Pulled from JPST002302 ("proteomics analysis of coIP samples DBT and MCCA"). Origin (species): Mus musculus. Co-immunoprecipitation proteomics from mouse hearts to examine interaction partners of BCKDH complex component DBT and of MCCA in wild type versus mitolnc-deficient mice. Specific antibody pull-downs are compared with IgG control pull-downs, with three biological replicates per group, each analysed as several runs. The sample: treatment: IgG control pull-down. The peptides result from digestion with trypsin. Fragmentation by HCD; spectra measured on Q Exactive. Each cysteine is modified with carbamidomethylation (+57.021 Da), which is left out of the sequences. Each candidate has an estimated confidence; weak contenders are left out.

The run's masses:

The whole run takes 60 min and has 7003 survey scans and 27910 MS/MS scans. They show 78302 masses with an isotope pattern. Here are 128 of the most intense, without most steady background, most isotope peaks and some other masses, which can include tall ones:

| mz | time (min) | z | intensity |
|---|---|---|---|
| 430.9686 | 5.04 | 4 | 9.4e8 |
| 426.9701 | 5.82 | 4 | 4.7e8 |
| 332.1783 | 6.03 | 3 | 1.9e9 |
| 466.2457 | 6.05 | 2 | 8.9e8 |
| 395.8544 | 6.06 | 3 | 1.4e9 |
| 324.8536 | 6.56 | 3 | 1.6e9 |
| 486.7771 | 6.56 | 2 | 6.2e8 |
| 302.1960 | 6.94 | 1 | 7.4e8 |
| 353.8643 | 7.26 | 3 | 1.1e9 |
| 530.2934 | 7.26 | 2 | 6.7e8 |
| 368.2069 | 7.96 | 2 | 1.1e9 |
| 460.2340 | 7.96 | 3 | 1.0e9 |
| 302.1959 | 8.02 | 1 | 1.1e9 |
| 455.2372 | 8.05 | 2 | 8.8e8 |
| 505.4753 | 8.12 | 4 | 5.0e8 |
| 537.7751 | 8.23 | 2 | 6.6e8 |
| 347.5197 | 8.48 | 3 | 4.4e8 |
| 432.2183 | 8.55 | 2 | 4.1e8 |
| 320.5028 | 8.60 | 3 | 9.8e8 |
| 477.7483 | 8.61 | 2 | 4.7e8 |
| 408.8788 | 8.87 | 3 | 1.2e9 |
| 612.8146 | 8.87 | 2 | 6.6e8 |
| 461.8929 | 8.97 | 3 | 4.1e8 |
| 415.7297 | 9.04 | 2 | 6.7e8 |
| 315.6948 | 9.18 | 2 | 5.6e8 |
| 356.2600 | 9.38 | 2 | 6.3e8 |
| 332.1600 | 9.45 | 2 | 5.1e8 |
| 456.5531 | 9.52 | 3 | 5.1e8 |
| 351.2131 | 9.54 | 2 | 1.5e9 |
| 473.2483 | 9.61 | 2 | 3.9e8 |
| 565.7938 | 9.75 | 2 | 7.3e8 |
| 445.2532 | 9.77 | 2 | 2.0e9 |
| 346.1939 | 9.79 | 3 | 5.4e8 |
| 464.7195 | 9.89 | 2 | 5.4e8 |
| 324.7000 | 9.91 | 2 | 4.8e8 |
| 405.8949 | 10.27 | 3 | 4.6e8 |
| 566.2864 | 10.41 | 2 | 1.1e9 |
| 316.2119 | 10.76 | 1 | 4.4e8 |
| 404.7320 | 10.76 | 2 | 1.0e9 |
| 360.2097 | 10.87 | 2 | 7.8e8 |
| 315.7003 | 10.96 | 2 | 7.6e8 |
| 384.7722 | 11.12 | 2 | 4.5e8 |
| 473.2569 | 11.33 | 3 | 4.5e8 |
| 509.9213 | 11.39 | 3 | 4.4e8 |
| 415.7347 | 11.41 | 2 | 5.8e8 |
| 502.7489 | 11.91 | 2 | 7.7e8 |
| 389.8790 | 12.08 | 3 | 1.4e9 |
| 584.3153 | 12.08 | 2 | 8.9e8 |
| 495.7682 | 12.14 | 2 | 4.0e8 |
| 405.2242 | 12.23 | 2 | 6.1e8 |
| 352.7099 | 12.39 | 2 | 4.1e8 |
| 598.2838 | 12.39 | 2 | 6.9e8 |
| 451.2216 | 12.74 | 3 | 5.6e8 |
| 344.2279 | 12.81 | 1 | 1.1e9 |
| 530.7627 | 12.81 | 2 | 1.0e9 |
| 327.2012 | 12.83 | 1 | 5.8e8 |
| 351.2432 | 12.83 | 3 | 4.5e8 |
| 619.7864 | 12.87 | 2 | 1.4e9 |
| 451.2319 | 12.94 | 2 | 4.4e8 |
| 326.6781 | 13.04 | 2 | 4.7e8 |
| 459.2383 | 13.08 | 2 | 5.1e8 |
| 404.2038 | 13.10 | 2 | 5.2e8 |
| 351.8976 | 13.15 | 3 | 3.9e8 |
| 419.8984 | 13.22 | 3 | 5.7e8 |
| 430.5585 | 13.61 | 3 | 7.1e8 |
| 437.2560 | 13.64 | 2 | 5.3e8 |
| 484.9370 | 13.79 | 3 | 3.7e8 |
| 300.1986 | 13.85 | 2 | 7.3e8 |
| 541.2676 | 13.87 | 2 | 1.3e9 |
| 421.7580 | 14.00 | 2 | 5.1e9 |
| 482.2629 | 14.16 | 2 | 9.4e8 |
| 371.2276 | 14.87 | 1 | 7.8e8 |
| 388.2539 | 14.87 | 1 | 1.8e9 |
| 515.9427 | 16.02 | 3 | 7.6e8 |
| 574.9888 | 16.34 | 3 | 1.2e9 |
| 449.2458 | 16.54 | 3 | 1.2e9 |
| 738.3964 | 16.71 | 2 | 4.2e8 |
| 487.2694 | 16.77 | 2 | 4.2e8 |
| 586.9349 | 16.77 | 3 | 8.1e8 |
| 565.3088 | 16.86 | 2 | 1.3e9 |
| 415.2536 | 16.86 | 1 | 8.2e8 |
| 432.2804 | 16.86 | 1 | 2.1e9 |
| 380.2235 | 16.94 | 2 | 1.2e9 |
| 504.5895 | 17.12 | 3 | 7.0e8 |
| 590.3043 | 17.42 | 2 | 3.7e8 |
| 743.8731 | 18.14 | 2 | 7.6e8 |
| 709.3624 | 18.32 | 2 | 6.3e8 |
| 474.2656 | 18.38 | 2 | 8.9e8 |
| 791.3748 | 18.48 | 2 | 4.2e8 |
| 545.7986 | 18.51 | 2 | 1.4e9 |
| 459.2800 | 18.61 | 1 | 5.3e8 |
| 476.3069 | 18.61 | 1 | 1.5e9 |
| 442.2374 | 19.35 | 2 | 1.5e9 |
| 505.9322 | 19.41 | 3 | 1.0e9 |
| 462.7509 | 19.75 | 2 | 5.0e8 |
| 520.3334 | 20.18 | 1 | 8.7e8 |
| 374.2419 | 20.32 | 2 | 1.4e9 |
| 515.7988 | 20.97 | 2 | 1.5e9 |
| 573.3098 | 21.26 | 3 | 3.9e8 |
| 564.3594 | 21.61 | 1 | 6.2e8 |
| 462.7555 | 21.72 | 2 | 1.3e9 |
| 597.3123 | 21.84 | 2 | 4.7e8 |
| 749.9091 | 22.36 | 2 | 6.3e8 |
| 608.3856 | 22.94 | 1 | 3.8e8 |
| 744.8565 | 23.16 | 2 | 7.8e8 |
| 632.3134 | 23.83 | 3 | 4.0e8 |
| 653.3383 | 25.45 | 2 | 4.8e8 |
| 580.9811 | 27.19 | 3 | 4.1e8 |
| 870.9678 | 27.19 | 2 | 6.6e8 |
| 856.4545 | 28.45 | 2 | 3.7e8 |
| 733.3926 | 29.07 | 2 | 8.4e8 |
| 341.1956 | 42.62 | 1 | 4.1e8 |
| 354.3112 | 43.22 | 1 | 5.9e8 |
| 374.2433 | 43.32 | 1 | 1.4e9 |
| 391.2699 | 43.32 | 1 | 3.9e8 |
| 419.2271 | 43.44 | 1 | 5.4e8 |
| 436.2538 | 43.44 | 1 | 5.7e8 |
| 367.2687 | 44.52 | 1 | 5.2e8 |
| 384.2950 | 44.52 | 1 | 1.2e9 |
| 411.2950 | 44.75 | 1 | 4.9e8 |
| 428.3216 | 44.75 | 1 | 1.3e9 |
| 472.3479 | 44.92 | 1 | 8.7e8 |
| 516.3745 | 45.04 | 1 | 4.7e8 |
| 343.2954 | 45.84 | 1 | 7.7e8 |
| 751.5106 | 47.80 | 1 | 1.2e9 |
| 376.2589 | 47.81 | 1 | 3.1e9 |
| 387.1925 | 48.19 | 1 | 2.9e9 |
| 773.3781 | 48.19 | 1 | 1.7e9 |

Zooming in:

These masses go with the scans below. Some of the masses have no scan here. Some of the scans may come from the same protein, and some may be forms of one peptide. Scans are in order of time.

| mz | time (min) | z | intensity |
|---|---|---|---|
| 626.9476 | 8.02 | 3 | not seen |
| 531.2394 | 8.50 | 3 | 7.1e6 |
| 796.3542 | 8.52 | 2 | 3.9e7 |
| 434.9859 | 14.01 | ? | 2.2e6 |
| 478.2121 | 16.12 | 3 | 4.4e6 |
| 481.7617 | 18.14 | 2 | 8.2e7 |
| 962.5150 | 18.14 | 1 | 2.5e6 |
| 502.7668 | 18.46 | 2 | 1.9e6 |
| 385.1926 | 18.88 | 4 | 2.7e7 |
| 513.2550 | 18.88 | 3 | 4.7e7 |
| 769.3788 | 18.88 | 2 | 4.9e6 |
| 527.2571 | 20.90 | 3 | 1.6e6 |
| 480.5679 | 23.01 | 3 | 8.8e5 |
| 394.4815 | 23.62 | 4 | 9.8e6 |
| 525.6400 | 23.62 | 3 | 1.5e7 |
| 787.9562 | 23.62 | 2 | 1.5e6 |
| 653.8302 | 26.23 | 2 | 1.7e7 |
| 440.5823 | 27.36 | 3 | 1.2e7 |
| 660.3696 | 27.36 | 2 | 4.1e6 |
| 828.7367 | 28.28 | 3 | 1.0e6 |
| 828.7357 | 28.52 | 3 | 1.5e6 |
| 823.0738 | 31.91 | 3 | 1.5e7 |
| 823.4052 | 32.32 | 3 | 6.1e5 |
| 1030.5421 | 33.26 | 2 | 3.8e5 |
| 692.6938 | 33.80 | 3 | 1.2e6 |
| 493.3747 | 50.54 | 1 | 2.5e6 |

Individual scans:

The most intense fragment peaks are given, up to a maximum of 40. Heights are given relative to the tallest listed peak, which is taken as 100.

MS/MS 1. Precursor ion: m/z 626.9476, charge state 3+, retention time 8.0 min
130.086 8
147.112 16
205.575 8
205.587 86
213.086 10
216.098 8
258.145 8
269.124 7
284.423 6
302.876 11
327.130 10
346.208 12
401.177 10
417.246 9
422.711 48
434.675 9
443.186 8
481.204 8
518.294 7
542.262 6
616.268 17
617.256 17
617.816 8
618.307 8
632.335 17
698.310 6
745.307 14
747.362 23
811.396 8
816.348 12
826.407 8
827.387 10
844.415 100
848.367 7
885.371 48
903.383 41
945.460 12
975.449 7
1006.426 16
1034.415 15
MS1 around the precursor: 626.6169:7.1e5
Match: ERN(+0.98)TDQASMPDNTAAQK picked at isotope +1 [0.80]; or ERNTDQ(+0.98)ASMPDNTAAQK picked at isotope +1 [0.10]
Source protein: Myosin-9 (Myh9, Q8VDD5) (or a close relative)
Fragment assignments (first sequence): [(147.112, "y1"), (346.208, "y3"), (417.246, "y4"), (518.294, "y5"), (632.335, "y6"), (747.362, "y7"), (844.415, "y8"), (422.711, "y8++"), (975.449, "y9"), (401.177, "b3"), (617.256, "b5"), (745.307, "b6"), (816.348, "b7"), (903.383, "b8"), (1034.415, "b9"), (130.086, "y1-NH3"), (258.145, "y2-NH3"), (826.407, "y8-H2O"), (827.387, "y8-NH3"), (269.124, "b2-NH3"), (885.371, "b8-H2O"), (443.186, "b8-H2O++"), (1006.426, "a9"), (213.086, "internal PD"), (216.098, "internal NT"), (327.130, "internal PDN")]

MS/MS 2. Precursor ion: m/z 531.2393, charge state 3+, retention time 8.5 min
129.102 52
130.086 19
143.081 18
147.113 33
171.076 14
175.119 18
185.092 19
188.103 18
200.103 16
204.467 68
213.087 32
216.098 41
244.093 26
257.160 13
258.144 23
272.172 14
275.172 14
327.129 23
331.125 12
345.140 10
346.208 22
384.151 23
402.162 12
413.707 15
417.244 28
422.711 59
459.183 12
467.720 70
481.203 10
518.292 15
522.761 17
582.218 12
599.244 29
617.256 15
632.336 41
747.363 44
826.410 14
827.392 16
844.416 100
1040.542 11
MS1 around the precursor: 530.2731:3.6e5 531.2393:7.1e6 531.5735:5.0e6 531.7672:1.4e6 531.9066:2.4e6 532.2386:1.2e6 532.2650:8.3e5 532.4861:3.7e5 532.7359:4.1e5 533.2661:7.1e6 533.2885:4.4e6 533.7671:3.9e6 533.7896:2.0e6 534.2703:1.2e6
Match: NTDQASMPDNTAAQK [0.99]
Source protein: Myosin-9 (Myh9, Q8VDD5) (or a close relative)
Fragment assignments: [(147.113, "y1"), (275.172, "y2"), (346.208, "y3"), (417.244, "y4"), (518.292, "y5"), (632.336, "y6"), (747.363, "y7"), (844.416, "y8"), (422.711, "y8++"), (216.098, "b2"), (331.125, "b3"), (459.183, "b4"), (617.256, "b6"), (129.102, "y1-H2O"), (130.086, "y1-NH3"), (257.160, "y2-H2O"), (258.144, "y2-NH3"), (826.410, "y8-H2O"), (827.392, "y8-NH3"), (413.707, "y8-H2O++"), (599.244, "b6-H2O"), (188.103, "a2"), (143.081, "internal AA"), (185.092, "internal PD-CO"), (200.103, "internal QA"), (213.087, "internal PD"), (244.093, "internal DQ"), (327.129, "internal PDN"), (345.140, "internal TDQ"), (402.162, "internal DQAS")]

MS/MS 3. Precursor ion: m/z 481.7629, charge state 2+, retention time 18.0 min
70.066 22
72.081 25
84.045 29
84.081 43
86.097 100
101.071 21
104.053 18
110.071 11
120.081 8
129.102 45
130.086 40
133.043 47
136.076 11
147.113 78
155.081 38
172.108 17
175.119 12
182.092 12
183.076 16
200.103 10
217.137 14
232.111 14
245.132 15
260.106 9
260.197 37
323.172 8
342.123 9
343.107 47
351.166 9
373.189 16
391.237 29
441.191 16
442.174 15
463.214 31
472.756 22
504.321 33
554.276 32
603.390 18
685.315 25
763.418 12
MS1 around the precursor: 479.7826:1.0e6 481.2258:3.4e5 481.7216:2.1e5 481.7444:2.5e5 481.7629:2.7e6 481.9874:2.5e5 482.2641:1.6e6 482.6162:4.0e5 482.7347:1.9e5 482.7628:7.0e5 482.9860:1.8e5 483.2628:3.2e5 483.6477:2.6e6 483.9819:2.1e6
Match: QACVLMIK [0.99]
Source protein: Myosin-9 (Myh9, Q8VDD5)
Fragment assignments: [(147.113, "y1"), (260.197, "y2"), (391.237, "y3"), (504.321, "y4"), (603.390, "y5"), (763.418, "y6"), (200.103, "b2"), (129.102, "y1-H2O"), (130.086, "y1-NH3"), (182.092, "b2-H2O"), (183.076, "b2-NH3"), (342.123, "b3-H2O"), (343.107, "b3-NH3"), (441.191, "b4-H2O"), (442.174, "b4-NH3"), (554.276, "b5-H2O"), (685.315, "b6-H2O"), (101.071, "a1"), (172.108, "a2"), (472.756, "prec-H2O++"), (217.137, "internal LM-CO"), (232.111, "internal CV-CO"), (245.132, "internal LM"), (260.106, "internal CV"), (373.189, "internal CVL"), (72.081, "imm V"), (84.045, "imm Q-NH3"), (84.081, "imm K-NH3"), (86.097, "imm L/I"), (104.053, "imm M"), (133.043, "imm C(cam)")]

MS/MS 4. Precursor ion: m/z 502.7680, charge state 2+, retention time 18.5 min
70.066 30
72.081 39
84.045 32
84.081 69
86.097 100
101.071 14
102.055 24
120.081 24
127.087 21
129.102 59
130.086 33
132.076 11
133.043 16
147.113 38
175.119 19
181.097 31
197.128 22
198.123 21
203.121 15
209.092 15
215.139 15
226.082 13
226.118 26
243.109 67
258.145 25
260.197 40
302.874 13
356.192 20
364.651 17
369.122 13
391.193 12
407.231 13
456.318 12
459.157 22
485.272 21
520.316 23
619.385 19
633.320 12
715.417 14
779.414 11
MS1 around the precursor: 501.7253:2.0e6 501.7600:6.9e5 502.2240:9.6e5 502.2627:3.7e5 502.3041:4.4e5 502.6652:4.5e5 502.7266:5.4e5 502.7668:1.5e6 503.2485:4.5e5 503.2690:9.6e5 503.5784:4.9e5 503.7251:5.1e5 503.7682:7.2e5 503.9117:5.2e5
Match: (+26.02)-QACVLM(+15.99)IK [0.70]; or anything else [0.30]
Source protein: Myosin-9 (Myh9, Q8VDD5), if the peptide is right
Fragment assignments: [(147.113, "y1"), (260.197, "y2"), (407.231, "y3"), (520.316, "y4"), (619.385, "y5"), (779.414, "y6"), (226.118, "b2"), (129.102, "y1-H2O"), (130.086, "y1-NH3"), (456.318, "y4-CH4SO"), (715.417, "y6-CH4SO"), (209.092, "b2-NH3"), (369.122, "b3-NH3"), (127.087, "a1"), (198.123, "a2"), (72.081, "imm V"), (84.045, "imm Q-NH3"), (84.081, "imm K-NH3"), (86.097, "imm L/I"), (101.071, "imm Q"), (133.043, "imm C(cam)")]

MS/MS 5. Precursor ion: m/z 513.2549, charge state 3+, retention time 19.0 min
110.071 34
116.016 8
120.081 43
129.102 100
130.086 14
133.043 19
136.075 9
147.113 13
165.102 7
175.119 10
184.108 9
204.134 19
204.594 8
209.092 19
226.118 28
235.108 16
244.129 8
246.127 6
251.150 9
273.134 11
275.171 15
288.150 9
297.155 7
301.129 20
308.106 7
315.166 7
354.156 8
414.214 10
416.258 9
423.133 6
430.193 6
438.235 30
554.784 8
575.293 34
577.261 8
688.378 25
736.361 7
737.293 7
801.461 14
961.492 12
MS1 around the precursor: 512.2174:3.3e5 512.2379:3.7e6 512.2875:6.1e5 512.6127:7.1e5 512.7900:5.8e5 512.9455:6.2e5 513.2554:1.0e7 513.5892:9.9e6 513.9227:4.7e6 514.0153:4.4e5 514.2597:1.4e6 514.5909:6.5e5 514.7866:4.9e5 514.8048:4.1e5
Match: DKADFCIIHYAGK [0.99]
Source protein: Myosin-9 (Myh9, Q8VDD5) (or a close relative)
Fragment assignments: [(147.113, "y1"), (204.134, "y2"), (275.171, "y3"), (438.235, "y4"), (575.293, "y5"), (288.150, "y5++"), (688.378, "y6"), (801.461, "y7"), (961.492, "y8"), (554.784, "y9++"), (244.129, "b2"), (315.166, "b3"), (430.193, "b4"), (577.261, "b5"), (737.293, "b6"), (129.102, "y1-H2O"), (130.086, "y1-NH3"), (226.118, "b2-H2O"), (297.155, "b3-H2O"), (235.108, "internal YA"), (251.150, "internal IH"), (273.134, "internal HY-CO"), (301.129, "internal HY"), (308.106, "internal FC"), (414.214, "internal IHY"), (423.133, "internal DFC"), (110.071, "imm H"), (120.081, "imm F"), (133.043, "imm C(cam)"), (136.075, "imm Y")]

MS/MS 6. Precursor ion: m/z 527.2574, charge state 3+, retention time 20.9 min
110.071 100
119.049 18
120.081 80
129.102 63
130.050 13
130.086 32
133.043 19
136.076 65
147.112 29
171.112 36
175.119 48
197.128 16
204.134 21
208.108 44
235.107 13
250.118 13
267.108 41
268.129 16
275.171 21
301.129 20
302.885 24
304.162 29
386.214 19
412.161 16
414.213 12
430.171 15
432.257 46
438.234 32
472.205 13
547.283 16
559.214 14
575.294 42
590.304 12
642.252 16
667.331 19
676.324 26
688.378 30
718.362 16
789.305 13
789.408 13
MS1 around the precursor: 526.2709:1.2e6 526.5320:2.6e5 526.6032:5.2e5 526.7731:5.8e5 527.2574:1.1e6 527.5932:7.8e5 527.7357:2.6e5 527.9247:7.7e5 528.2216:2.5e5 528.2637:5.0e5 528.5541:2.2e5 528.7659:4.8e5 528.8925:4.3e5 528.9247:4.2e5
Compared with scan 5, the neutral mass is about 42.01 Da heavier. Recurring here: that scan's y1, y2, y3, y4, y5 and y6. Shifted by that mass: that scan's b4 to 472.205.
Match: DK(+42.01)ADFCIIHYAGK [0.75]; or (+42.01)-DKADFCIIHYAGK [0.25]
Localization is not certain.
Source protein: Myosin-9 (Myh9, Q8VDD5) (or a close relative)
Fragment assignments (first sequence): [(147.112, "y1"), (204.134, "y2"), (275.171, "y3"), (438.234, "y4"), (575.294, "y5"), (688.378, "y6"), (472.205, "b4"), (129.102, "y1-H2O"), (130.086, "y1-NH3"), (268.129, "b2-H2O"), (235.107, "internal YA"), (301.129, "internal HY"), (414.213, "internal IHY"), (110.071, "imm H"), (120.081, "imm F"), (133.043, "imm C(cam)"), (136.076, "imm Y")]

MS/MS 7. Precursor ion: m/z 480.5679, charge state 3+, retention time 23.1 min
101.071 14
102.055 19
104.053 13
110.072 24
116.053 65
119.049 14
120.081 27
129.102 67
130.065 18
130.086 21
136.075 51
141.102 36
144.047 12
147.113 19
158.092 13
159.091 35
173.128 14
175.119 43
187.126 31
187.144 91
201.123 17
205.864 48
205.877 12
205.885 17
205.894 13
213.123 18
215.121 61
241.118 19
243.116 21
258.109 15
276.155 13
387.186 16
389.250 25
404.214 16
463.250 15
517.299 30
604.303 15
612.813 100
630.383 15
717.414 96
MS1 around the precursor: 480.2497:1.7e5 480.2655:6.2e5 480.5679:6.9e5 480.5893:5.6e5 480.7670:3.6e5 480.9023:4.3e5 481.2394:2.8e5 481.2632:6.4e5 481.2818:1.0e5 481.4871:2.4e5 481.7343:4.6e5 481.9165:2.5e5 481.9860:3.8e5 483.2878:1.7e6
Match: none found

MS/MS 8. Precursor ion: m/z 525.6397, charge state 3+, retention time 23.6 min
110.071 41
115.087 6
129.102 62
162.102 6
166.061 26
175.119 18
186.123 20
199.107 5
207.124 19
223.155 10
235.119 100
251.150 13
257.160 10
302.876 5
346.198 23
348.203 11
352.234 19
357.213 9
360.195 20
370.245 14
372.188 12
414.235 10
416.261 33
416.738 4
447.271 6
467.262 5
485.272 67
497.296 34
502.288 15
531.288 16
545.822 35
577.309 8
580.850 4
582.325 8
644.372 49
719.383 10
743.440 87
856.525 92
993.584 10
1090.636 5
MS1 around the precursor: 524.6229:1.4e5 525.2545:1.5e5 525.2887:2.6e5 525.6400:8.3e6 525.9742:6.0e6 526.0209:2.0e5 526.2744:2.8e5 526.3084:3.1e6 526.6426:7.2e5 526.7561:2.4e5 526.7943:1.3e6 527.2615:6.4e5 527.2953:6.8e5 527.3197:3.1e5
Match: AGKLDPHLVLDQLR [0.99]
Source protein: Myosin-9 (Myh9, Q8VDD5) (or a close relative)
Fragment assignments: [(175.119, "y1"), (416.261, "y3"), (531.288, "y4"), (644.372, "y5"), (743.440, "y6"), (856.525, "y7"), (993.584, "y8"), (497.296, "y8++"), (1090.636, "y9"), (545.822, "y9++"), (257.160, "b3"), (370.245, "b4"), (485.272, "b5"), (582.325, "b6"), (719.383, "b7"), (360.195, "b7++"), (416.738, "b8++"), (352.234, "b4-H2O"), (467.262, "b5-H2O"), (186.123, "internal GK"), (207.124, "internal PH-CO"), (223.155, "internal HL-CO"), (235.119, "internal PH"), (251.150, "internal HL"), (348.203, "internal PHL"), (357.213, "internal KLD"), (414.235, "internal GKLD"), (447.271, "internal PHLV"), (110.071, "imm H")]

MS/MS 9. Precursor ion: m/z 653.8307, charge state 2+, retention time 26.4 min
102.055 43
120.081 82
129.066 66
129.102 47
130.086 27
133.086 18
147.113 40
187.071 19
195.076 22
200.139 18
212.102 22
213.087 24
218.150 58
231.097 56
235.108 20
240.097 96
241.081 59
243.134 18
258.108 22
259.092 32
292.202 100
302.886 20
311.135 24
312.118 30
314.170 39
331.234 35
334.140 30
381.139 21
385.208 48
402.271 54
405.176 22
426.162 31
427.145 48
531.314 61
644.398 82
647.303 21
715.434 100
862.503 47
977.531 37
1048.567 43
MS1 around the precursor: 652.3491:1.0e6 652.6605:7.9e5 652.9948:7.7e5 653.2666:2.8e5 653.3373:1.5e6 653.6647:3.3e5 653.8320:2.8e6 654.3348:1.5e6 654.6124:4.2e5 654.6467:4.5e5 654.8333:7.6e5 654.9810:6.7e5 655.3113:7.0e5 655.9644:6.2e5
Match: EQADFAIEALAK picked at isotope +1 [0.40]; or EQ(+0.98)ADFAIEALAK [0.25]; or EQ(+0.98)ADFALEALAK [0.25]
Source protein: Myosin-9 (Myh9, Q8VDD5) (or a close relative)
Fragment assignments (first sequence): [(147.113, "y1"), (218.150, "y2"), (331.234, "y3"), (402.271, "y4"), (531.314, "y5"), (644.398, "y6"), (715.434, "y7"), (862.503, "y8"), (977.531, "y9"), (1048.567, "y10"), (258.108, "b2"), (129.102, "y1-H2O"), (130.086, "y1-NH3"), (200.139, "y2-H2O"), (240.097, "b2-H2O"), (241.081, "b2-NH3"), (311.135, "b3-H2O"), (312.118, "b3-NH3"), (426.162, "b4-H2O"), (427.145, "b4-NH3"), (102.055, "a1"), (187.071, "internal AD"), (243.134, "internal IE"), (314.170, "internal AIE"), (334.140, "internal ADF"), (385.208, "internal AIEA"), (405.176, "internal ADFA"), (120.081, "imm F")]

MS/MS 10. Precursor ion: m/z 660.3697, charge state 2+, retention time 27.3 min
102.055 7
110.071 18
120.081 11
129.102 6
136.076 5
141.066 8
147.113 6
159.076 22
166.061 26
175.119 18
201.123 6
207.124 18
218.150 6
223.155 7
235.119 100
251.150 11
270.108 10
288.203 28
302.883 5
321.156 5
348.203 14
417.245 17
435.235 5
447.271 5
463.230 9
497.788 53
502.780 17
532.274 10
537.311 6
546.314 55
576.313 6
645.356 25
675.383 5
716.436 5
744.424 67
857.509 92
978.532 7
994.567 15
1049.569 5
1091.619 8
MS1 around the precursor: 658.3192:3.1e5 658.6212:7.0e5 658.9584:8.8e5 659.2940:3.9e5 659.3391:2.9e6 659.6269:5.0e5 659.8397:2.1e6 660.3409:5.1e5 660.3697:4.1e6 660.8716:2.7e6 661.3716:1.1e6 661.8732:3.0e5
Match: LDPHLVLDQ(+0.98)LR [0.99]
Source protein: Myosin-9 (Myh9, Q8VDD5) (or a close relative)
Fragment assignments: [(175.119, "y1"), (288.203, "y2"), (417.245, "y3"), (532.274, "y4"), (645.356, "y5"), (744.424, "y6"), (857.509, "y7"), (994.567, "y8"), (497.788, "y8++"), (1091.619, "y9"), (546.314, "y9++"), (463.230, "b4"), (576.313, "b5"), (675.383, "b6"), (537.311, "y9-H2O++"), (201.123, "a2"), (435.235, "a4"), (207.124, "internal PH-CO"), (223.155, "internal HL-CO"), (235.119, "internal PH"), (251.150, "internal HL"), (348.203, "internal PHL"), (447.271, "internal PHLV"), (110.071, "imm H")]

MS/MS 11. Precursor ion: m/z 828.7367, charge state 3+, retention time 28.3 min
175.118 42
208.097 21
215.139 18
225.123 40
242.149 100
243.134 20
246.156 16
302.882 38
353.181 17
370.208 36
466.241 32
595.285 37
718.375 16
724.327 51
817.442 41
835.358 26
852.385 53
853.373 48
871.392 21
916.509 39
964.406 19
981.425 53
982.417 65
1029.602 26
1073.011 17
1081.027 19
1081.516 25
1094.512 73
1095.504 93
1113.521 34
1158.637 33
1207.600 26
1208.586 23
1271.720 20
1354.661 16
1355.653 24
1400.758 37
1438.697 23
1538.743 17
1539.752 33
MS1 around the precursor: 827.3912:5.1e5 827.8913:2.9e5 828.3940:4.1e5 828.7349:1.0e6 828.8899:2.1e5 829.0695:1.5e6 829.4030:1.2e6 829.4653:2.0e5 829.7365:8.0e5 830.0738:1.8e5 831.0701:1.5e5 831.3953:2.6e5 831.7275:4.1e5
Match: LQQLFNHTM(+15.99)FILEQEEYQR picked at isotope +1 [0.55]; or LQQLFN(+0.98)HTM(+15.99)FILEQEEYQR [0.25]; or LQQLFNHTM(+15.99)FILEQ(+0.98)EEYQR [0.10]; or anything else [0.10]
Source protein: Myosin-9 (Myh9, Q8VDD5) (or a close relative)
Fragment assignments (first sequence): [(175.118, "y1"), (466.241, "y3"), (595.285, "y4"), (724.327, "y5"), (852.385, "y6"), (981.425, "y7"), (1094.512, "y8"), (1207.600, "y9"), (1354.661, "y10"), (242.149, "b2"), (370.208, "b3"), (835.358, "y6-NH3"), (964.406, "y7-NH3"), (1538.743, "y12-CH4SO"), (225.123, "b2-NH3"), (353.181, "b3-NH3"), (215.139, "internal LE-CO"), (243.134, "internal LE"), (1355.653, "y10 iso1"), (1539.752, "y12-CH4SO iso1")]

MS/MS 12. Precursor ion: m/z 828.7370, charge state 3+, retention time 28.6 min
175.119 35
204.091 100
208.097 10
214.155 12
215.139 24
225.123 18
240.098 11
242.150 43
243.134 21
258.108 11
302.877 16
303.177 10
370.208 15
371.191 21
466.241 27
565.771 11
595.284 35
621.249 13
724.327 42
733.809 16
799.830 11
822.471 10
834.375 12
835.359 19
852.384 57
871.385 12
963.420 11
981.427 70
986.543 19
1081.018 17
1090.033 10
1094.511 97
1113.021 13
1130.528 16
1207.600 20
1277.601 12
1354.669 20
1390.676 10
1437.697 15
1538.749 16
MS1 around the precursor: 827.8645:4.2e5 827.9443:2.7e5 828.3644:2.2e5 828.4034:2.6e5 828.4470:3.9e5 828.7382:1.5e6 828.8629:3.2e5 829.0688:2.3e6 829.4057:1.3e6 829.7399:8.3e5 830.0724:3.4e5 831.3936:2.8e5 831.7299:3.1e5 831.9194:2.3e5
Match: LQQLFN(+0.98)HTM(+15.99)FILEQEEYQR [0.55]; or LQQ(+0.98)LFNHTM(+15.99)FILEQEEYQR [0.40]
Localization is not certain.
Source protein: Myosin-9 (Myh9, Q8VDD5) (or a close relative)
Fragment assignments (first sequence): [(175.119, "y1"), (303.177, "y2"), (466.241, "y3"), (595.284, "y4"), (724.327, "y5"), (852.384, "y6"), (981.427, "y7"), (1094.511, "y8"), (1207.600, "y9"), (1354.669, "y10"), (242.150, "b2"), (370.208, "b3"), (1130.528, "b9"), (565.771, "b9++"), (1277.601, "b10"), (1390.676, "b11"), (834.375, "y6-H2O"), (835.359, "y6-NH3"), (963.420, "y7-H2O"), (1437.697, "y11-CH4SO"), (1538.749, "y12-CH4SO"), (1113.021, "y17-H2O++"), (225.123, "b2-NH3"), (214.155, "a2"), (215.139, "internal LE-CO"), (240.098, "internal EQ-H2O"), (243.134, "internal LE"), (258.108, "internal EQ"), (371.191, "internal LEQ")]

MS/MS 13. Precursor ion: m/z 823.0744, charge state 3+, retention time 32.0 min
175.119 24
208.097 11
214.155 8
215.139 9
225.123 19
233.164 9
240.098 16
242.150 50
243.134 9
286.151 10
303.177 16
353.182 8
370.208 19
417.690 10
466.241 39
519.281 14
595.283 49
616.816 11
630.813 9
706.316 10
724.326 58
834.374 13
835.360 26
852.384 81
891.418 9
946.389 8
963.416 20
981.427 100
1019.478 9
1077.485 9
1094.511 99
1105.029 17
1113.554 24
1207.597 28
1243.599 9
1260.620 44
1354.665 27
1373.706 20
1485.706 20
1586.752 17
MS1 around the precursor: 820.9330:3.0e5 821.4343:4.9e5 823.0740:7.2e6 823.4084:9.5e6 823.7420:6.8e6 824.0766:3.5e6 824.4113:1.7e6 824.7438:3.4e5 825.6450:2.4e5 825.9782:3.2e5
Match: LQQLFNHTMFILEQEEYQR [0.99]
Source protein: Myosin-9 (Myh9, Q8VDD5) (or a close relative)
Fragment assignments: [(175.119, "y1"), (303.177, "y2"), (466.241, "y3"), (595.283, "y4"), (724.326, "y5"), (852.384, "y6"), (981.427, "y7"), (1094.511, "y8"), (1207.597, "y9"), (1354.665, "y10"), (1485.706, "y11"), (1586.752, "y12"), (242.150, "b2"), (370.208, "b3"), (1113.554, "b9"), (1260.620, "b10"), (630.813, "b10++"), (1373.706, "b11"), (286.151, "y2-NH3"), (706.316, "y5-H2O"), (834.374, "y6-H2O"), (835.360, "y6-NH3"), (417.690, "y6-H2O++"), (963.416, "y7-H2O"), (1077.485, "y8-NH3"), (1105.029, "y17-NH3++"), (225.123, "b2-NH3"), (353.182, "b3-NH3"), (1243.599, "b10-NH3"), (214.155, "a2"), (215.139, "internal LE-CO"), (243.134, "internal LE")]

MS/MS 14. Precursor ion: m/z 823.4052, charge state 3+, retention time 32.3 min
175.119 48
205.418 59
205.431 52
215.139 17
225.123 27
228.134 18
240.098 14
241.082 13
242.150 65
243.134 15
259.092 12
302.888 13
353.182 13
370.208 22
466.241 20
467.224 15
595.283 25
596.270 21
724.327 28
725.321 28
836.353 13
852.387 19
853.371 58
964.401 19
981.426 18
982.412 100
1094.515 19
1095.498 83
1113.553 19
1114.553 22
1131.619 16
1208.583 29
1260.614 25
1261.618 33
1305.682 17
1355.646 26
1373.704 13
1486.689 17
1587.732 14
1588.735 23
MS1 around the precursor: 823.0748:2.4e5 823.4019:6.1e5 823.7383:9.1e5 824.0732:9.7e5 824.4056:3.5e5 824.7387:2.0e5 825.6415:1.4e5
Against scan 13, this peptide measures about 0.99 Da heavier. Recurring here: that scan's b3, b9, b10, b11, y1, y3, y4 and y5. Shifted by that mass: that scan's y6 to 853.371, y7 to 982.412, y8 to 1095.498, y9 to 1208.583, y10 to 1355.646.
Match: LQQLFNHTMFILEQ(+0.98)EEYQR [0.60]; or LQQLFNHTMFILEQEEYQ(+0.98)R [0.35]
Localization is not certain.
Source protein: Myosin-9 (Myh9, Q8VDD5) (or a close relative)
Fragment assignments (first sequence): [(175.119, "y1"), (466.241, "y3"), (595.283, "y4"), (724.327, "y5"), (853.371, "y6"), (982.412, "y7"), (1095.498, "y8"), (1208.583, "y9"), (1355.646, "y10"), (1486.689, "y11"), (1587.732, "y12"), (242.150, "b2"), (370.208, "b3"), (1113.553, "b9"), (1260.614, "b10"), (1373.704, "b11"), (964.401, "y7-H2O"), (225.123, "b2-NH3"), (353.182, "b3-NH3"), (215.139, "internal LE-CO"), (241.082, "internal EQ(+0.98)-H2O"), (243.134, "internal LE"), (259.092, "internal EQ(+0.98)"), (1114.553, "b9 iso1"), (1261.618, "b10 iso1"), (1588.735, "y12 iso1")]

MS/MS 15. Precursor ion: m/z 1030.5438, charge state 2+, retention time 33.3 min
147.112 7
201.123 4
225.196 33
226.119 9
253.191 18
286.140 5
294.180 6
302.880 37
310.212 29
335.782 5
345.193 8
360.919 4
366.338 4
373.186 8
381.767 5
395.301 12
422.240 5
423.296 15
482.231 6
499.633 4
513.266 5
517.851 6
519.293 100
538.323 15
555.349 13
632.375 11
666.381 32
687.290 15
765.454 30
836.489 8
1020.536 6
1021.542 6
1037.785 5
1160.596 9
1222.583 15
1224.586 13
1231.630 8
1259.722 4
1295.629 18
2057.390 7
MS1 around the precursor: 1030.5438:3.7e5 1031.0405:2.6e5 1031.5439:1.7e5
Match: (+26.02)-IIGLDQVAGM(+15.99)SETALPGAFK [0.90]
Source protein: Myosin-9 (Myh9, Q8VDD5)
Fragment assignments: [(147.112, "y1"), (294.180, "y2"), (422.240, "y4"), (519.293, "y5"), (632.375, "y6"), (1020.536, "y10"), (1224.586, "y12"), (1295.629, "y13"), (253.191, "b2"), (310.212, "b3"), (423.296, "b4"), (538.323, "b5"), (666.381, "b6"), (765.454, "b7"), (836.489, "b8"), (1160.596, "y12-CH4SO"), (1231.630, "y13-CH4SO"), (225.196, "a2"), (395.301, "a4"), (1021.542, "prec-H2O++"), (226.119, "internal PGA"), (286.140, "internal GLD"), (373.186, "internal PGAF")]

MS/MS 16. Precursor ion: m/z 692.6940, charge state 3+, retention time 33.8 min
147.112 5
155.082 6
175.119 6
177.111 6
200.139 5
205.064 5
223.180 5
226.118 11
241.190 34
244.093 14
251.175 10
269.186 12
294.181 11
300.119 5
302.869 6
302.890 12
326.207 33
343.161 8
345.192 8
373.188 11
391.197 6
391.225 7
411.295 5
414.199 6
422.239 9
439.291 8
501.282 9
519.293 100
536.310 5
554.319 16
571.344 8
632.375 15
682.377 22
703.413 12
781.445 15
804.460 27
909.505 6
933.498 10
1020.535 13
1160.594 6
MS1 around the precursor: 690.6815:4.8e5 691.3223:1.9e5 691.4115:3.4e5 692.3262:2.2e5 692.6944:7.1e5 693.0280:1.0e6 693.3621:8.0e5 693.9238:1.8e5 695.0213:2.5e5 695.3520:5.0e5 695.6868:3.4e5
Against scan 15, the neutral mass is about 15.99 Da heavier. Recurring here: that scan's y1, y2, y4, y5, y6 and y10. Shifted by that mass: that scan's b2 to 269.186, b3 to 326.207, b4 to 439.291, b5 to 554.319, b6 to 682.377.
Match: (+42.01)-IIGLDQVAGM(+15.99)SETALPGAFK [0.85]; or anything else [0.15]
Source protein: Myosin-9 (Myh9, Q8VDD5)
Fragment assignments: [(147.112, "y1"), (294.181, "y2"), (422.239, "y4"), (519.293, "y5"), (632.375, "y6"), (703.413, "y7"), (804.460, "y8"), (933.498, "y9"), (1020.535, "y10"), (269.186, "b2"), (326.207, "b3"), (439.291, "b4"), (554.319, "b5"), (682.377, "b6"), (781.445, "b7"), (909.505, "b9"), (1160.594, "y12-CH4SO"), (251.175, "b2-H2O"), (536.310, "b5-H2O"), (241.190, "a2"), (411.295, "a4"), (155.082, "internal PG"), (205.064, "internal GM(+15.99)"), (226.118, "internal PGA"), (244.093, "internal DQ"), (343.161, "internal DQV"), (373.188, "internal PGAF"), (414.199, "internal GLDQ")]

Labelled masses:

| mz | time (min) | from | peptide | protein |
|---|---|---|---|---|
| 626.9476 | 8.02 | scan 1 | ERN(+0.98)TDQASMPDNTAAQK picked at isotope +1 (uncertain) | Myh9 (or a close relative) |
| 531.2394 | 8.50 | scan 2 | NTDQASMPDNTAAQK | Myh9 (or a close relative) |
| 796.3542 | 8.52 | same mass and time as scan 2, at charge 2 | NTDQASMPDNTAAQK | Myh9 (or a close relative) |
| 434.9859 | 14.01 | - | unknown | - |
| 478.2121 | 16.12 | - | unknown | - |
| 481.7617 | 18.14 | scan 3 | QACVLMIK | Myh9 |
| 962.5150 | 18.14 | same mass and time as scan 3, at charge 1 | QACVLMIK | Myh9 |
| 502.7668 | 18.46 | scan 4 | (+26.02)-QACVLM(+15.99)IK (uncertain) | Myh9, if the peptide is right |
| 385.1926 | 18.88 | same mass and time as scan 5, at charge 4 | DKADFCIIHYAGK | Myh9 (or a close relative) |
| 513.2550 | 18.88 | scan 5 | DKADFCIIHYAGK | Myh9 (or a close relative) |
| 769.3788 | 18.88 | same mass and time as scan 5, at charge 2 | DKADFCIIHYAGK | Myh9 (or a close relative) |
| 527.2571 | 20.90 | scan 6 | DK(+42.01)ADFCIIHYAGK (site uncertain) | Myh9 (or a close relative) |
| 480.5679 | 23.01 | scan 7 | unknown | - |
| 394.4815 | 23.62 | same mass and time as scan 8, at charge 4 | AGKLDPHLVLDQLR | Myh9 (or a close relative) |
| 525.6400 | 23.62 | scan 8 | AGKLDPHLVLDQLR | Myh9 (or a close relative) |
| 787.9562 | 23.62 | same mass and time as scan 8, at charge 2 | AGKLDPHLVLDQLR | Myh9 (or a close relative) |
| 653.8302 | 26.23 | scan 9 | EQADFAIEALAK picked at isotope +1 (I or L uncertain) | Myh9 (or a close relative) |
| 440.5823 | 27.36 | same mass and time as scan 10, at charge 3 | LDPHLVLDQ(+0.98)LR | Myh9 (or a close relative) |
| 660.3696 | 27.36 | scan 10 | LDPHLVLDQ(+0.98)LR | Myh9 (or a close relative) |
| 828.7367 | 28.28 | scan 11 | LQQLFNHTM(+15.99)FILEQEEYQR picked at isotope +1 (modification uncertain) | Myh9 (or a close relative) |
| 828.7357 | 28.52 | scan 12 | LQQLFN(+0.98)HTM(+15.99)FILEQEEYQR (site uncertain) | Myh9 (or a close relative) |
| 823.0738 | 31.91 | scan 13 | LQQLFNHTMFILEQEEYQR | Myh9 (or a close relative) |
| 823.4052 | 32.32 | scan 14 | LQQLFNHTMFILEQ(+0.98)EEYQR (site uncertain) | Myh9 (or a close relative) |
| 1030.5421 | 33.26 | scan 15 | (+26.02)-IIGLDQVAGM(+15.99)SETALPGAFK | Myh9 |
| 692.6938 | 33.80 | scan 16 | (+42.01)-IIGLDQVAGM(+15.99)SETALPGAFK | Myh9 |
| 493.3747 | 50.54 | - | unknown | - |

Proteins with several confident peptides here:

- Scans 1, 2, 3, 5, 6, 8, 9, 10, 11, 12, 13, 14, 15 and 16: 9 peptides of Myosin-9 (Myh9, Q8VDD5). These scans cover residues 357-373, 408-419, 476-494, 564-576, 618-637, 680-693 and 738-745 of its 1960 residues. 7 of the peptides could also come from a close relative. Scan 4 may belong here too.